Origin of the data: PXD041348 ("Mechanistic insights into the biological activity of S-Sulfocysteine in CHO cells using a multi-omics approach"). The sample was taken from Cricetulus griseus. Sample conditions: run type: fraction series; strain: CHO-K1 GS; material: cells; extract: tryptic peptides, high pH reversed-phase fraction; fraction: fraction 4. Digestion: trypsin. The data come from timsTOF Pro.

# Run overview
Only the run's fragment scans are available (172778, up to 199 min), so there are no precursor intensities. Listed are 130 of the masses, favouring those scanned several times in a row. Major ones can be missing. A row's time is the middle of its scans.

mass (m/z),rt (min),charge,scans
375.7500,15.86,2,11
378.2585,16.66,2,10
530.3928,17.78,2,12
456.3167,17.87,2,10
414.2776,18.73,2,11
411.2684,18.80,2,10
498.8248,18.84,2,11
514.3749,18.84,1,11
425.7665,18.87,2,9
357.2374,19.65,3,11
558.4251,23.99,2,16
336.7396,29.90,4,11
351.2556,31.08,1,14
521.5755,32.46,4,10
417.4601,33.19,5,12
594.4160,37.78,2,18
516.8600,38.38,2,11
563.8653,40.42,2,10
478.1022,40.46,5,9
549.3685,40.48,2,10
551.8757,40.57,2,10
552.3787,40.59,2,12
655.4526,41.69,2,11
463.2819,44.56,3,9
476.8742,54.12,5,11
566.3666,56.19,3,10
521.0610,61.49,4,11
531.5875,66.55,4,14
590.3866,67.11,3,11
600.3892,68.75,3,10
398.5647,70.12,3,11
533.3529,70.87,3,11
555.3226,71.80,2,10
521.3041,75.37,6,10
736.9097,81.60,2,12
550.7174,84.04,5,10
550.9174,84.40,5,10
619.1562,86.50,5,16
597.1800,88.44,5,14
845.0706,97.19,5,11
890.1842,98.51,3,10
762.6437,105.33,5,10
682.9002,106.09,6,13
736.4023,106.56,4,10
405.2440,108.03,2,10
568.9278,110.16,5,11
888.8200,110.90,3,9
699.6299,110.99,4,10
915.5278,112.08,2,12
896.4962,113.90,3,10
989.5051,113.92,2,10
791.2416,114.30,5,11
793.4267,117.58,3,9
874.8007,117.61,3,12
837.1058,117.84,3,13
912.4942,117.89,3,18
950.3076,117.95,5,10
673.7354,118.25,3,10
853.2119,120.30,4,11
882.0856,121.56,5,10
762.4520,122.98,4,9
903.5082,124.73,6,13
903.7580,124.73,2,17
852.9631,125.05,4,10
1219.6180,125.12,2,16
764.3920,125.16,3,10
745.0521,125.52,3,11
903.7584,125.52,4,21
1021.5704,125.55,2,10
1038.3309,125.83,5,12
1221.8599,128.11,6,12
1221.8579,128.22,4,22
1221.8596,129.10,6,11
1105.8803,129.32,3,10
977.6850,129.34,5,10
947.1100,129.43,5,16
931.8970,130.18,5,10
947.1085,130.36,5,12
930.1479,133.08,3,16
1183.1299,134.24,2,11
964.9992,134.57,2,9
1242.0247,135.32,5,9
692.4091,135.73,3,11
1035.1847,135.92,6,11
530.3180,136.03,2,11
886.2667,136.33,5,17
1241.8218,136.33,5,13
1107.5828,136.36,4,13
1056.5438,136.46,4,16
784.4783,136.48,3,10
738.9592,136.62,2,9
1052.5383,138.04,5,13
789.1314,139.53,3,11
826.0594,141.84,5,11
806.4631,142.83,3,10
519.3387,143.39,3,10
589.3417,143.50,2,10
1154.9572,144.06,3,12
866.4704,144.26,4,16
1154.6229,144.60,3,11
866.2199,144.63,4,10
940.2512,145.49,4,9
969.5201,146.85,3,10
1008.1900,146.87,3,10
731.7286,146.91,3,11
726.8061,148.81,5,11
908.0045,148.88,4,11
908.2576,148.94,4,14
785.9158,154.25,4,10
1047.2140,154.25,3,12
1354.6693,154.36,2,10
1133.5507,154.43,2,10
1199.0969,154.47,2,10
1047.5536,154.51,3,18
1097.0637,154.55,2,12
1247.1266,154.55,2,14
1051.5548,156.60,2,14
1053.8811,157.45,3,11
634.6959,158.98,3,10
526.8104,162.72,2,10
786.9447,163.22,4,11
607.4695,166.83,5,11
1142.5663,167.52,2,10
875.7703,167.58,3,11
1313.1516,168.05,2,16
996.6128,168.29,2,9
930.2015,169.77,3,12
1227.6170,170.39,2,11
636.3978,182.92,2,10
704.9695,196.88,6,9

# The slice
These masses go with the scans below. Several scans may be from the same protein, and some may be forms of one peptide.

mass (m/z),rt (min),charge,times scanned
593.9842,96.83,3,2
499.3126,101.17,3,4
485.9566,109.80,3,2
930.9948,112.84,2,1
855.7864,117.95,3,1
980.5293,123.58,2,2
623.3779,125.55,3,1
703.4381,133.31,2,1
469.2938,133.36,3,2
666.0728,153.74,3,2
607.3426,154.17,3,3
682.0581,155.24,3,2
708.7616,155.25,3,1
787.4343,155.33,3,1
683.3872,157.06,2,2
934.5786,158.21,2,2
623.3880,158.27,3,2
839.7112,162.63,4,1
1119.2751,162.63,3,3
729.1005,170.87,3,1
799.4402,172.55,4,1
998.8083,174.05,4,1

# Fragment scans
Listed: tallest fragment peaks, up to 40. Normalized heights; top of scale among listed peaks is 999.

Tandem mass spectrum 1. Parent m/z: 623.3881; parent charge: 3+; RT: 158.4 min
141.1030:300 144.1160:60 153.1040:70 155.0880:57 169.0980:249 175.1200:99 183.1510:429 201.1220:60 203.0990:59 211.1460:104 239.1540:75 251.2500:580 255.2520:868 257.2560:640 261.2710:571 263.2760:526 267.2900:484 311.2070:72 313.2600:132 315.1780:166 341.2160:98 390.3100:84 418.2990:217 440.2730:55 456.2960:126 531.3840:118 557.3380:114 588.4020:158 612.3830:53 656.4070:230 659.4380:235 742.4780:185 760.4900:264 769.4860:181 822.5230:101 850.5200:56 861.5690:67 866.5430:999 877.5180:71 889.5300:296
Identified fragments: y8 866.5430 | b6 889.5300 | b5 760.4900 | b4 659.4380 | y6 656.4070 | b1 418.2990 | b5-H2O 742.4780 | y7 769.4860 | b3 588.4020 | y4 456.2960 | b2 531.3840 | y5 557.3380 | y1 175.1200 | a1 390.3100
Call: [+304.2071]-LLGATELPIVTPALR - very high

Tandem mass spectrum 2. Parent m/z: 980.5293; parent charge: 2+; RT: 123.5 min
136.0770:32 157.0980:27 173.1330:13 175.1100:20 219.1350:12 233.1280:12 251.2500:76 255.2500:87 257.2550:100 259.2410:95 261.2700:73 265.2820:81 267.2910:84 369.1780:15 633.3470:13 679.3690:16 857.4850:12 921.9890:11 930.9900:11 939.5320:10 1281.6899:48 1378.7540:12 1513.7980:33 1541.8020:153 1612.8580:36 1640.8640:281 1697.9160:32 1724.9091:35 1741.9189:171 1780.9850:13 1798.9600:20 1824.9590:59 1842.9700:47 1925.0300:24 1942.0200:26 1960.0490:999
Identified fragments: precursor 1960.0490 | b12 1640.8640 | b13 1741.9189 | b11 1541.8020 | b14-H2O 1824.9590 | b9 1281.6899 | b14 1842.9700 | b13-NH3 1724.9091 | immonium Y 136.0770 | y6 679.3690 | b10 1378.7540 | y2 219.1350 | b14^2 921.9890 | b5 939.5320
Call: [+304.2071]-FRPSFPASSPYVTTV - very high

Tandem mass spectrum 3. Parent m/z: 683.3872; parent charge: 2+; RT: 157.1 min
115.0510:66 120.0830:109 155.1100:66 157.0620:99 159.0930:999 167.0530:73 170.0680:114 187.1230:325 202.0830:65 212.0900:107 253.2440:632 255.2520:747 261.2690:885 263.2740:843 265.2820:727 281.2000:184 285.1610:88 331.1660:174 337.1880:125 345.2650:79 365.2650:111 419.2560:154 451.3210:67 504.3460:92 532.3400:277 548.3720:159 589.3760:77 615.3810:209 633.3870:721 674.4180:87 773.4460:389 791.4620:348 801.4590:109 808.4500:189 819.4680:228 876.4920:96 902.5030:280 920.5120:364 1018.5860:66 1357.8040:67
Identified fragments: immonium W 159.0930 | b3 633.3870 | b5 920.5120 | b5-H2O 902.5030 | b2 532.3400 | b4 819.4680 | b3-H2O 615.3810 | b1 419.2560 | b4-H2O 801.4590 | a2 504.3460
Call: [+304.2071]-NLTWTLSNL - high

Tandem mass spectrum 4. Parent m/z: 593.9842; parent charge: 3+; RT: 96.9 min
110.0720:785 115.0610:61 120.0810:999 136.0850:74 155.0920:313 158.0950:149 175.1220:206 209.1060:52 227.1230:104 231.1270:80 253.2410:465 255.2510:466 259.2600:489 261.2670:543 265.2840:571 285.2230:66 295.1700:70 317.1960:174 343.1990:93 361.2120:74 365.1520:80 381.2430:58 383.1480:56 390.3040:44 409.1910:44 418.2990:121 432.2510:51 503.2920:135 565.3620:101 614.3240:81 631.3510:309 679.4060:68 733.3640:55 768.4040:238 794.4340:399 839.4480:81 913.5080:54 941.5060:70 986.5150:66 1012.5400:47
Identified fragments: immonium F 120.0810 | immonium H 110.0720 | b5 794.4340 | y6 631.3510 | y7 768.4040 | y1 175.1220 | y1-NH3 158.0950 | y5 503.2920 | b1 418.2990 | b2 565.3620 | y8 839.4480 | y6-NH3 614.3240 | b6 941.5060 | b4 679.4060 | y9 986.5150 | a6 913.5080 | y4 432.2510 | b7 1012.5400 | a1 390.3040
Call: [+304.2071]-LFGGDFAHQASVAR - very high

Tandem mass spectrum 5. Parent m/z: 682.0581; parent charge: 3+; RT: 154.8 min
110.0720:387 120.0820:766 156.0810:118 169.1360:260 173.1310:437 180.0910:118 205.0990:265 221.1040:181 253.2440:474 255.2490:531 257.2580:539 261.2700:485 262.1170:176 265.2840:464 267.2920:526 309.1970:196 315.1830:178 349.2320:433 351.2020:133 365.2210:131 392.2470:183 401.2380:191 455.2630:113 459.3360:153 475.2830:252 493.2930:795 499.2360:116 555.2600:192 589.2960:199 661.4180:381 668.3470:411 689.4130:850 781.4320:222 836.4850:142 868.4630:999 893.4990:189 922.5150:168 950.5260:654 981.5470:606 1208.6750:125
Identified fragments: y7 868.4630 | b4 689.4130 | b2 493.2930 | immonium F 120.0820 | b7 950.5260 | y8 981.5470 | y5 668.3470 | immonium H 110.0720 | a4 661.4180 | FG internal 205.0990 | b2-H2O 475.2830 | y6 781.4320 | y4 555.2600 | b6 893.4990 | b1 392.2470 | FGG internal 262.1170 | b5 836.4850 | y11 1208.6750
Call: [+304.2071]-STPVFGGILSLINEHR - very high

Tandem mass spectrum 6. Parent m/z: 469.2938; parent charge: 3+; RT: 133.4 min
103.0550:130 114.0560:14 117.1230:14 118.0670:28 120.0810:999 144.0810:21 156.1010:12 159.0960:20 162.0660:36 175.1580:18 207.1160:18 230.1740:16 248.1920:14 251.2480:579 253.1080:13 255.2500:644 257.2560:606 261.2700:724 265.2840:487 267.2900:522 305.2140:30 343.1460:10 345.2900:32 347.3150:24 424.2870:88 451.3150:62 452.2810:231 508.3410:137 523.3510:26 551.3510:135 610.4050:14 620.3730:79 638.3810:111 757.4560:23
Identified fragments: immonium F 120.0810 | b1 452.2810 | y2 508.3410 | b2 551.3510 | b3 638.3810 | a1 424.2870 | b3-H2O 620.3730 | y1 451.3150 | whole tag 305.2140 | a2 523.3510
Call: [+304.2071]-FVSFLGK[+304.2071] - high

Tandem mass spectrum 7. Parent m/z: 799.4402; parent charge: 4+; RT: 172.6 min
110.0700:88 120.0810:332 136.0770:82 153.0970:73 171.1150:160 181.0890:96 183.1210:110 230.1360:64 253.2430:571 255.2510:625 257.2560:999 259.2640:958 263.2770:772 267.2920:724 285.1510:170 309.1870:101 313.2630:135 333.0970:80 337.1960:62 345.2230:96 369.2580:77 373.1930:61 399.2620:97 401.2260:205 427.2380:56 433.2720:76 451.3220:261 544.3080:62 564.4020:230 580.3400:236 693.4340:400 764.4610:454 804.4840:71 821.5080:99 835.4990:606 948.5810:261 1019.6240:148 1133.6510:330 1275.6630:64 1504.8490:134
Identified fragments: b5 835.4990 | b4 764.4610 | b3 693.4340 | immonium F 120.0810 | y7 1133.6510 | y1 451.3220 | b6 948.5810 | b2 580.3400 | y2 564.4020 | b7 1019.6240 | b11 1504.8490 | y4 821.5080 | b1 433.2720 | y4-NH3 804.4840 | y8-H2O 1275.6630
Call: [+304.2071]-QFLAALADLQEAVNLC[+57.0215]PTNQEIK[+304.2071] - very high

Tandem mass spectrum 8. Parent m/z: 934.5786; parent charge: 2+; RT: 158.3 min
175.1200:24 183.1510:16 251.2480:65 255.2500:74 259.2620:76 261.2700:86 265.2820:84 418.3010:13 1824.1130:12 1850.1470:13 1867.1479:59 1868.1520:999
Identified fragments: precursor 1868.1520 | y1 175.1200 | b1 418.3010
Call: [+304.2071]-LLGATELPIVTPALR - low

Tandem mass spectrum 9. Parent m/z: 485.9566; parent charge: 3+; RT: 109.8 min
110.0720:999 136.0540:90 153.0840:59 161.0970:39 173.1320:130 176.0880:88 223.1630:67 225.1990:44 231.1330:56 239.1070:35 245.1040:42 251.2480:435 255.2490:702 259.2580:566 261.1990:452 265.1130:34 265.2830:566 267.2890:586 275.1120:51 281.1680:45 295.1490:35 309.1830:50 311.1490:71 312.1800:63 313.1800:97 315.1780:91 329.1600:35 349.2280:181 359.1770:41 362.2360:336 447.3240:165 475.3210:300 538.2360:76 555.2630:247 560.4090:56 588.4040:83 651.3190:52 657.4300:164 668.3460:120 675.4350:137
Identified fragments: immonium H 110.0720 | b1 362.2360 | b2 475.3210 | y4 555.2630 | a2 447.3240 | b4-H2O 657.4300 | b4 675.4350 | y5 668.3460 | b3 588.4040 | y4-NH3 538.2360 | y2 312.1800 | a3 560.4090 | y5-NH3 651.3190 | y2-NH3 295.1490
Call: [+304.2071]-GILSLINEHR - very high

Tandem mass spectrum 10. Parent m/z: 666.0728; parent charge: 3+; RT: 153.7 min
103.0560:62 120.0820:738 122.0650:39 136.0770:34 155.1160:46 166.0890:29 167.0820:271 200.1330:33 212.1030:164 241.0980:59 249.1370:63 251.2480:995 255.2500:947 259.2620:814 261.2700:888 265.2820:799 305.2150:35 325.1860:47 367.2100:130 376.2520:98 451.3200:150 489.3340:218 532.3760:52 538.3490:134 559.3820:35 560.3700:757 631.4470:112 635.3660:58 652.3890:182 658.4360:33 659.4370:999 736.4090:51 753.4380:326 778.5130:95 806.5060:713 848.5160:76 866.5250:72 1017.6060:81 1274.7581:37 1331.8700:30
Identified fragments: b4 659.4370 | b3 560.3700 | immonium F 120.0820 | b5 806.5060 | y4 753.4380 | b2 489.3340 | y3 652.3890 | PN internal 212.1030 | y1 451.3200 | y2 538.3490 | a4 631.4470 | b1 376.2520 | a5 778.5130 | b7 1017.6060 | y5-H2O 848.5160 | y5 866.5250 | y3-NH3 635.3660 | a3 532.3760 | y4-NH3 736.4090 | PNL internal 325.1860 | whole tag 305.2150
Call: [+304.2071]-ALAVFPNLLTNSK[+304.2071] - very high

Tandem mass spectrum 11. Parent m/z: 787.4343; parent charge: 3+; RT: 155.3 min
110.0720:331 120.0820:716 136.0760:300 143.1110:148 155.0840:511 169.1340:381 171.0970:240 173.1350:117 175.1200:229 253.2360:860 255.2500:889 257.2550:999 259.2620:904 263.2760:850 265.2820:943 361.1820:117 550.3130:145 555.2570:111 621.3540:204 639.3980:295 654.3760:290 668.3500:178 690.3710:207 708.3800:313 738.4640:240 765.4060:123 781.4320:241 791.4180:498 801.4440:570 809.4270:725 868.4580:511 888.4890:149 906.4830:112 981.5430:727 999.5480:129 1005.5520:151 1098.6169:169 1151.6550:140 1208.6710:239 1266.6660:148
Compared with scan 5, this peptide measures about 316.13 Da heavier. Recurring here: that scan's y4, y5, y6, y7, y8 and y11. Shifted by that mass: scan 5's b1 to 708.3800 (b5 here), b2 to 809.4270 (b6 here), b4 to 1005.5520 (b8 here), b7 to 1266.6660 (b11 here).
Identified fragments: y8 981.5430 | b6 809.4270 | immonium F 120.0820 | y7 868.4580 | b6-H2O 791.4180 | immonium H 110.0720 | b5 708.3800 | y6 781.4320 | y11 1208.6710 | y1 175.1200 | b5-H2O 690.3710 | b4 621.3540 | y5 668.3500 | b8 1005.5520 | b7-H2O 888.4890 | b11 1266.6660 | b3 550.3130 | y10 1151.6550 | b7 906.4830 | y4 555.2570
Call: [+304.2071]-GTSASTPVFGGILSLINEHR - very high

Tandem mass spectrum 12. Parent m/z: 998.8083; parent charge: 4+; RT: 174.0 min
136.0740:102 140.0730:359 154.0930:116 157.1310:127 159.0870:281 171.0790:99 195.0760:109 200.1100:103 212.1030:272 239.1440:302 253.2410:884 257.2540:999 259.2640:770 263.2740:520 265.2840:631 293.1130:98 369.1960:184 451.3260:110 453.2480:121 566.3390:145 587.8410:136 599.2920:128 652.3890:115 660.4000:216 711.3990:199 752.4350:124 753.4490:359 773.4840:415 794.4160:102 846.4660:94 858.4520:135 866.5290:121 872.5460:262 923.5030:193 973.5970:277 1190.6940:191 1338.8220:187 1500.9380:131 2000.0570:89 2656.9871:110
Compared with scan 10, the neutral mass is about 1996.01 Da heavier. The peaks in common include that scan's y1, y3, y4 and y5.
Identified fragments: b5 773.4840 | y4 753.4490 | b7 973.5970 | b6 872.5460 | b4 660.4000 | y8 1190.6940 | y5 866.5290 | y3 652.3890 | y1 451.3260
Call: [+304.2071]-AIGNIVTGTDEQTQIVIDAGALAVFPNLLTNSK[+304.2071] - high

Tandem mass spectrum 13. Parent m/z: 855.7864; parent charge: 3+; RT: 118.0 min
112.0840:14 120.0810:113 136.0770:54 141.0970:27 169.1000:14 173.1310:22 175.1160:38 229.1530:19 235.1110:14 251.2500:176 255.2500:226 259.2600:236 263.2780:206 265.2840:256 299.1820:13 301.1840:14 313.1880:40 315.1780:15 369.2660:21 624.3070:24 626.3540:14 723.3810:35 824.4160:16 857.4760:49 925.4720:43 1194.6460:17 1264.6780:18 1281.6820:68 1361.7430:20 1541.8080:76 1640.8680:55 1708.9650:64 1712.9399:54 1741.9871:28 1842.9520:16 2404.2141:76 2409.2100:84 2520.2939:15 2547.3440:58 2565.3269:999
Relative to scan 2, this peptide measures about 605.29 Da heavier. The peaks in common include that scan's b9, b11, b12 and b14. Shifted by that mass: that scan's y2 to 824.4160 (y8 here).
Identified fragments: precursor 2565.3269 | immonium F 120.0810 | b11 1541.8080 | b9 1281.6820 | b12 1640.8680 | immonium Y 136.0770 | y9 925.4720 | y1 175.1160 | y7 723.3810 | y6 624.3070 | b10-NH3 1361.7430 | b9-NH3 1264.6780 | b8 1194.6460 | y8 824.4160 | b14 1842.9520
Call: [+304.2071]-FRPSFPASSPYVTTVGGTSFR - high

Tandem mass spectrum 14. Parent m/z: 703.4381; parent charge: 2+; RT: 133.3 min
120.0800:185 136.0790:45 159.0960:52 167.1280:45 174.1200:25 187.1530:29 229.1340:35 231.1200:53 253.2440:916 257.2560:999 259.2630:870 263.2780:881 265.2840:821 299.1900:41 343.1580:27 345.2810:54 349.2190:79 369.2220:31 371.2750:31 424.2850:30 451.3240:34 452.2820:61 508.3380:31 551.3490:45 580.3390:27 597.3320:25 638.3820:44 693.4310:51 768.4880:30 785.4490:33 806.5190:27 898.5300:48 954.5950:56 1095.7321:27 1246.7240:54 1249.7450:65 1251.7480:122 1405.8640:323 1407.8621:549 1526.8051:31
The same neutral mass as scan 6, in a different charge state and at about the same time. Shared peaks include scan 6's b1, b2, b3, y1 and y2.
Identified fragments: precursor 1405.8640 | immonium F 120.0800 | b1 452.2820 | y6 954.5950 | b5 898.5300 | b2 551.3490 | b3 638.3820 | y1 451.3240 | b4 785.4490 | y2 508.3380 | a1 424.2850 | y4 768.4880
Call: [+304.2071]-FVSFLGK[+304.2071] - high

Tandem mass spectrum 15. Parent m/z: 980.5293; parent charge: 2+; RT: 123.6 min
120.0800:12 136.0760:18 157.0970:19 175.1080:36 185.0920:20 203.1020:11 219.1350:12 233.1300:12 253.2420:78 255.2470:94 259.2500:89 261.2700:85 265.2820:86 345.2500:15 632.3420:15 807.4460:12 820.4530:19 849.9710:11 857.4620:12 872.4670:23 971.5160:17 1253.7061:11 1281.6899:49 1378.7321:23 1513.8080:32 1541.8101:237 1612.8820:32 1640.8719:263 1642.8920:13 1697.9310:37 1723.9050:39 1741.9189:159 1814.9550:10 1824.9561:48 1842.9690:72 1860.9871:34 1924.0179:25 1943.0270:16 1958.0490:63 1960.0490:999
The same precursor as scan 2 and at about the same time. Shared peaks include scan 2's b9, b10, b11, b12, b13, b14 and y2.
Identified fragments: precursor 1960.0490 | b12 1640.8719 | b11 1541.8101 | b13 1741.9189 | b14 1842.9690 | b9 1281.6899 | b14-H2O 1824.9561 | b13-H2O 1723.9050 | a12 1612.8820 | a11 1513.8080 | b10 1378.7321 | immonium Y 136.0760 | precursor-H2O^2 971.5160 | b9-H2O^2 632.3420 | immonium F 120.0800 | y2 219.1350
Call: [+304.2071]-FRPSFPASSPYVTTV - moderate

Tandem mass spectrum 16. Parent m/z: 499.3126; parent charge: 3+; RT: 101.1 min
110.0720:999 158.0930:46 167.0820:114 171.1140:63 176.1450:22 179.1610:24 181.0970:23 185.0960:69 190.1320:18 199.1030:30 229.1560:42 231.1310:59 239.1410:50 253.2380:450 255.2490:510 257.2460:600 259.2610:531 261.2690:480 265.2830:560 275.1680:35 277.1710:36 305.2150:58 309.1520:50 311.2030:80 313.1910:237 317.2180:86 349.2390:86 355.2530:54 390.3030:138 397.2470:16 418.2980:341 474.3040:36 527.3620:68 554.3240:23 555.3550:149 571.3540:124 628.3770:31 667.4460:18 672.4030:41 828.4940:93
Identified fragments: immonium H 110.0720 | b1 418.2980 | b2 555.3550 | a1 390.3030 | y5 571.3540 | y8 828.4940 | a2 527.3620 | whole tag 305.2150 | y1-NH3 158.0930 | y6 672.4030 | y4 474.3040 | y5-NH3 554.3240 | PSVL internal 397.2470
Call: [+304.2071]-LHLGVTPSVLR - very high

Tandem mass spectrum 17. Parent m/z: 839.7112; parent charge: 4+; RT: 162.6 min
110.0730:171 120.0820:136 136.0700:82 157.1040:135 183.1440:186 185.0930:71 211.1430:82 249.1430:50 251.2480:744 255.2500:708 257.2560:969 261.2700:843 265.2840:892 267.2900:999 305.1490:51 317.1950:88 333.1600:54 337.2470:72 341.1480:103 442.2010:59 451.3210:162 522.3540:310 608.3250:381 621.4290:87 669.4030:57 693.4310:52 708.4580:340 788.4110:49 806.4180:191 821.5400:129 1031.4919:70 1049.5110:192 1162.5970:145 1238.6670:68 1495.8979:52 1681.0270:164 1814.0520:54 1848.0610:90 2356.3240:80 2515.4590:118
Identified fragments: b3 608.3250 | y4 708.4580 | y2 522.3540 | b7 1049.5110 | b5 806.4180 | y1 451.3210 | b8 1162.5970 | immonium F 120.0820 | y5 821.5400 | y3 621.4290 | b7-H2O 1031.4919 | PFTPLL internal 669.4030 | b5-H2O 788.4110
Call: [+304.2071]-TSDPTQDLPFTPLLSPSSSTSALSVAK[+304.2071] - high

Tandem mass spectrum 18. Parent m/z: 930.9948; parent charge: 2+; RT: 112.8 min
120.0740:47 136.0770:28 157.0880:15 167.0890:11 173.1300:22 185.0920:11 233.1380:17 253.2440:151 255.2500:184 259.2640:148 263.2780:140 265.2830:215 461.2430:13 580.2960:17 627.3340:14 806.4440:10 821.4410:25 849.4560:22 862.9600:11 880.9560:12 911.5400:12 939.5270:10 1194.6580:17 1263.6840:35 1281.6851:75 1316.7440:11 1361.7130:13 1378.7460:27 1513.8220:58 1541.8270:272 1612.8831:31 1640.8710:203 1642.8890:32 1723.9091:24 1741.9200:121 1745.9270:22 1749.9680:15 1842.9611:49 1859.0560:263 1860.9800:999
Against scan 2, this peptide measures about 99.07 Da lighter. Shared peaks include scan 2's b5, b9, b10, b12 and b13. Shifted by that mass: that scan's y6 to 580.2960 (y5 here).
Identified fragments: precursor 1860.9800 | b12 1640.8710 | b13 1741.9200 | b9 1281.6851 | b9-H2O 1263.6840 | a12 1612.8831 | immonium Y 136.0770 | b10 1378.7460 | b13-H2O 1723.9091 | y5 580.2960 | b8 1194.6580 | b10-NH3 1361.7130 | a5 911.5400 | b13-NH3^2 862.9600 | b5 939.5270
Call: [+304.2071]-FRPSFPASSPYVTT - very high

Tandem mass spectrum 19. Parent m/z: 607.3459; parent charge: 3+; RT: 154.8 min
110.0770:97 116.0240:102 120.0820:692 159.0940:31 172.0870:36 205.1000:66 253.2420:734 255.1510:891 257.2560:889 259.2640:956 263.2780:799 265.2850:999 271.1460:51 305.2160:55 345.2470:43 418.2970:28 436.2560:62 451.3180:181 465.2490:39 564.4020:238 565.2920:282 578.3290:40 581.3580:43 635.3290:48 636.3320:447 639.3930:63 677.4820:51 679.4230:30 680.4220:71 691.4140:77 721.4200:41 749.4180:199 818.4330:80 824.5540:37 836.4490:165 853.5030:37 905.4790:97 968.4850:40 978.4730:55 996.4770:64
Identified fragments: immonium F 120.0820 | b3 636.3320 | b2 565.2920 | y2 564.4020 | b4 749.4180 | y1 451.3180 | b5 836.4490 | b5-H2O 818.4330 | b6 996.4770 | b1 436.2560 | b6-H2O 978.4730 | whole tag 305.2160 | y3 677.4820 | a4 721.4200 | a6 968.4850 | y4 824.5540
Call: [+304.2071]-MEALSC[+57.0215]FLIK[+304.2071] - very high

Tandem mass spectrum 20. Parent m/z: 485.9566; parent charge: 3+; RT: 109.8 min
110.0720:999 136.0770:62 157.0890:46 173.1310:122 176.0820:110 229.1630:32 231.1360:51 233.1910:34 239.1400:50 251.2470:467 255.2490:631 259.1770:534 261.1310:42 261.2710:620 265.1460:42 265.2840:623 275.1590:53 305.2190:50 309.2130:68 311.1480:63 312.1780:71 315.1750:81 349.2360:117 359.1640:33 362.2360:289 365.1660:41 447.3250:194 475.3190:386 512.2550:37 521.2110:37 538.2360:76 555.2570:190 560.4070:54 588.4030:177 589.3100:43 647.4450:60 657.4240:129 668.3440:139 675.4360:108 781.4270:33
The same precursor as scan 9 and at about the same time. The peaks in common include that scan's b1, b2, b3, b4, y2, y4 and y5.
Identified fragments: immonium H 110.0720 | b2 475.3190 | b1 362.2360 | a2 447.3250 | y4 555.2570 | b3 588.4030 | y5 668.3440 | b4-H2O 657.4240 | b4 675.4360 | y4-NH3 538.2360 | y2 312.1780 | a3 560.4070 | y6 781.4270
Call: [+304.2071]-GILSLINEHR - very high

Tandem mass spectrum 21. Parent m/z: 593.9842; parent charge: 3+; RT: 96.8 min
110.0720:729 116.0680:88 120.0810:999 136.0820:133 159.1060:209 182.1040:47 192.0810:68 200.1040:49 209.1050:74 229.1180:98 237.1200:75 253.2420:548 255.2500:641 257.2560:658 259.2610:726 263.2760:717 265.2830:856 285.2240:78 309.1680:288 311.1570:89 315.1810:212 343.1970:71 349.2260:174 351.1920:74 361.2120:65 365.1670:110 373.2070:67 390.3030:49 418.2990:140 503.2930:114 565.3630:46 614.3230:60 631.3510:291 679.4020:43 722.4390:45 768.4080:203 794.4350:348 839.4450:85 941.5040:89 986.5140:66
The same precursor as scan 4 and at about the same time. The peaks in common include that scan's b4, b5, b6, y5, y6, y7, y8 and y9.
Identified fragments: immonium F 120.0810 | immonium H 110.0720 | b5 794.4350 | y6 631.3510 | y7 768.4080 | b1 418.2990 | y5 503.2930 | b6 941.5040 | y8 839.4450 | y9 986.5140 | y6-NH3 614.3230 | a1 390.3030 | b2 565.3630 | b4 679.4020
Call: [+304.2071]-LFGGDFAHQASVAR - very high

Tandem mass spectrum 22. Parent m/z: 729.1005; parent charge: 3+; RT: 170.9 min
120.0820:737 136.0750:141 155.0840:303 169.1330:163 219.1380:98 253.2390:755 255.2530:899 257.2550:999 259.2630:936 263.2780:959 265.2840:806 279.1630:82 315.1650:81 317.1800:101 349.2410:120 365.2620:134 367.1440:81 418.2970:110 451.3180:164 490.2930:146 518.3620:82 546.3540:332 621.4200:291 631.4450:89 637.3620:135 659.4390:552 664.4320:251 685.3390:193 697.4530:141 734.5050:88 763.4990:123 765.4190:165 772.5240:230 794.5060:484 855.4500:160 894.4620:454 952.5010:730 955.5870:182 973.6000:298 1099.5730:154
Identified fragments: immonium F 120.0820 | y4 794.5060 | b5 894.4620 | b4 765.4190 | y1 451.3180 | b2 490.2930 | y3 697.4530 | b3 637.3620
Call: [+304.2071]-ANFQEIISALPFVK[+304.2071] - very high
Probable co-eluting peptide: [+304.2071]-VIFVQGGGSGQFSAVPLNLIGLK[+304.2071]/4 at m/z 728.18, with y3 621.4200 | b3 664.4320 | y4 734.5050 | b4 763.4990

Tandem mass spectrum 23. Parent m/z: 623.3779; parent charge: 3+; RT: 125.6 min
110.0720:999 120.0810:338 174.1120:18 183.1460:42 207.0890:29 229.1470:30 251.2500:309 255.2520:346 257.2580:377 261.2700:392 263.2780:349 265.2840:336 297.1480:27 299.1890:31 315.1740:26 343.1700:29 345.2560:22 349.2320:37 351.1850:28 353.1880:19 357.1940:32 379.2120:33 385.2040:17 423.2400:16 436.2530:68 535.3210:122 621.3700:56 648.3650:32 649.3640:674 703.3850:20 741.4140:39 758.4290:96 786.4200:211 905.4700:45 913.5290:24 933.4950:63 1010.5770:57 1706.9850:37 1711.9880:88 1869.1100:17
Identified fragments: immonium F 120.0810 | y9 1010.5770 | y5-NH3^2 315.1740 | y8 913.5290 | y6 703.3850
Call: [+304.2071]-ILNGRPPLGFLNPR - low

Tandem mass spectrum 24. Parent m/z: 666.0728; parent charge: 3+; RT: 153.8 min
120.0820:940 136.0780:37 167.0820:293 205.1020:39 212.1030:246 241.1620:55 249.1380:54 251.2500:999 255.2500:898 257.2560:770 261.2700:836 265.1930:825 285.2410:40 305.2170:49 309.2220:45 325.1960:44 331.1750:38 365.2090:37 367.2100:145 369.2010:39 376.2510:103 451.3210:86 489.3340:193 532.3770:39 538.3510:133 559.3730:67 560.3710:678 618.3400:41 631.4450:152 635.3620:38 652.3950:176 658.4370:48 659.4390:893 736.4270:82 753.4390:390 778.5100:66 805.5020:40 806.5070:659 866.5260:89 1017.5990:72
Same precursor as scan 10 and at about the same time. The peaks in common include scan 10's b4, b5, b7, y1, y2, y3, y4 and y5.
Identified fragments: immonium F 120.0820 | b4 659.4390 | b3 560.3710 | b5 806.5070 | y4 753.4390 | PN internal 212.1030 | b2 489.3340 | y3 652.3950 | a4 631.4450 | y2 538.3510 | b1 376.2510 | y5 866.5260 | y1 451.3210 | b7 1017.5990 | a5 778.5100 | a3 532.3770 | y3-NH3 635.3620
Call: [+304.2071]-ALAVFPNLLTNSK[+304.2071] - very high

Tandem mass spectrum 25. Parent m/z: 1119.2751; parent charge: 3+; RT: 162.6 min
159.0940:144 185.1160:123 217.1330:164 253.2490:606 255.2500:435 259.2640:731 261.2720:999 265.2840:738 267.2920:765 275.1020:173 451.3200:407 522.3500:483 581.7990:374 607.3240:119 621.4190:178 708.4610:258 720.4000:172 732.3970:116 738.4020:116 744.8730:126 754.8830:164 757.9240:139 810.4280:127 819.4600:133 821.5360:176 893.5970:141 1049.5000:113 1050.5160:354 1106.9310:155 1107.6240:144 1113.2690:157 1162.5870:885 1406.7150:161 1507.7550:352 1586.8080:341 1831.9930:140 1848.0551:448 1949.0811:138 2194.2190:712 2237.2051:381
The same neutral mass as scan 17, at another charge and at about the same time. The peaks in common include that scan's b7, b8, y1, y2, y3, y4 and y5.
Identified fragments: b8 1162.5870 | y19 2194.2190 | y2 522.3500 | y1 451.3200 | b11 1507.7550 | b12-H2O 1586.8080 | y4 708.4610 | y3 621.4190 | y5 821.5360 | b10 1406.7150 | precursor-H2O^3 1113.2690 | b7 1049.5000
Call: [+304.2071]-TSDPTQDLPFTPLLSPSSSTSALSVAK[+304.2071] - high

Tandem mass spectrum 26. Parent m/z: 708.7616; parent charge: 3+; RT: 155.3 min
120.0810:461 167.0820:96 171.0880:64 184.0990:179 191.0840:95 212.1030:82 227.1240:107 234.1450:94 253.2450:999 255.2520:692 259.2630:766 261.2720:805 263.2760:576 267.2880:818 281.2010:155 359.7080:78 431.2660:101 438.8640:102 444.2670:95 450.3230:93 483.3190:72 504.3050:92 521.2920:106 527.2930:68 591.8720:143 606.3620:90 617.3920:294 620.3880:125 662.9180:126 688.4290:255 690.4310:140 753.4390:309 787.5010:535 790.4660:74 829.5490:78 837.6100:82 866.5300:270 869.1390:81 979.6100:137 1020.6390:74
Compared with scan 10, the neutral mass is about 128.07 Da heavier. Shared peaks include that scan's y4 and y5. Moved by the same mass: scan 10's b2 to 617.3920 (b4 here), b3 to 688.4290 (b5 here), b4 to 787.5010 (b6 here).
Identified fragments: b6 787.5010 | immonium F 120.0810 | y4 753.4390 | b4 617.3920 | y5 866.5300 | b5 688.4290 | y6 979.6100 | LAVF internal 431.2660 | b3 504.3050
Call: [+304.2071]-AGALAVFPNLLTNSK[+304.2071] - very high

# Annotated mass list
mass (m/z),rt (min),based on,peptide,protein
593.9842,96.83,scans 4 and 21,[+304.2071]-LFGGDFAHQASVAR,Tpp1
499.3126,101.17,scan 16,[+304.2071]-LHLGVTPSVLR,Tpp1
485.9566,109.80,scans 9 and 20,[+304.2071]-GILSLINEHR,Tpp1
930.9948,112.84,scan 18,[+304.2071]-FRPSFPASSPYVTT,Tpp1
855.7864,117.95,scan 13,[+304.2071]-FRPSFPASSPYVTTVGGTSFR,Tpp1
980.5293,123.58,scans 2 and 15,[+304.2071]-FRPSFPASSPYVTTV,Tpp1
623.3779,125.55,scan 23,[+304.2071]-ILNGRPPLGFLNPR (uncertain),"Tpp1, if the peptide is right"
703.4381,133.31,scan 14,[+304.2071]-FVSFLGK[+304.2071],Kpna2
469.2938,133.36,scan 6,[+304.2071]-FVSFLGK[+304.2071],Kpna2
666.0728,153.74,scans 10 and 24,[+304.2071]-ALAVFPNLLTNSK[+304.2071],Kpna2
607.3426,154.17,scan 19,[+304.2071]-MEALSC[+57.0215]FLIK[+304.2071],Tanc1
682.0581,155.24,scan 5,[+304.2071]-STPVFGGILSLINEHR,Tpp1
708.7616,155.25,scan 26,[+304.2071]-AGALAVFPNLLTNSK[+304.2071],Kpna2
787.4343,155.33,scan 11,[+304.2071]-GTSASTPVFGGILSLINEHR,Tpp1
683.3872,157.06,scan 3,[+304.2071]-NLTWTLSNL,Kpna2
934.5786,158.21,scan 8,[+304.2071]-LLGATELPIVTPALR (uncertain),"Kpna2, if the peptide is right"
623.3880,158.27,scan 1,[+304.2071]-LLGATELPIVTPALR,Kpna2
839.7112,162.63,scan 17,[+304.2071]-TSDPTQDLPFTPLLSPSSSTSALSVAK[+304.2071],Tanc1
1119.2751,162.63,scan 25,[+304.2071]-TSDPTQDLPFTPLLSPSSSTSALSVAK[+304.2071],Tanc1
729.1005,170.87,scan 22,[+304.2071]-ANFQEIISALPFVK[+304.2071],Tanc1
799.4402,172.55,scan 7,[+304.2071]-QFLAALADLQEAVNLC[+57.0215]PTNQEIK[+304.2071],Tanc1
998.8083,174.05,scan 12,[+304.2071]-AIGNIVTGTDEQTQIVIDAGALAVFPNLLTNSK[+304.2071],Kpna2

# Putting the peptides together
- Scans 1, 3, 6, 10, 12, 14, 24 and 26: 6 peptides of Importin subunit alpha (Kpna2, G3HCT1). These scans cover residues 124-130, 228-236 and 301-348 of its 529 residues. Scan 8 may belong here too.
- Scans 2, 4, 5, 9, 11, 13, 16, 18, 20 and 21: 8 peptides of Tripeptidyl-peptidase 1 (Tpp1, A0A9J7JBR7). These scans cover residues 205-215, 255-268, 383-403 and 482-501 of its 572 residues. Scans 15 and 23 may belong here too.
- Scans 7, 17, 19, 22 and 25: 4 peptides of Protein TANC2 (Tanc1, G3H8L1). These scans cover residues 450-476, 630-643, 794-803 and 1384-1406 of its 1858 residues.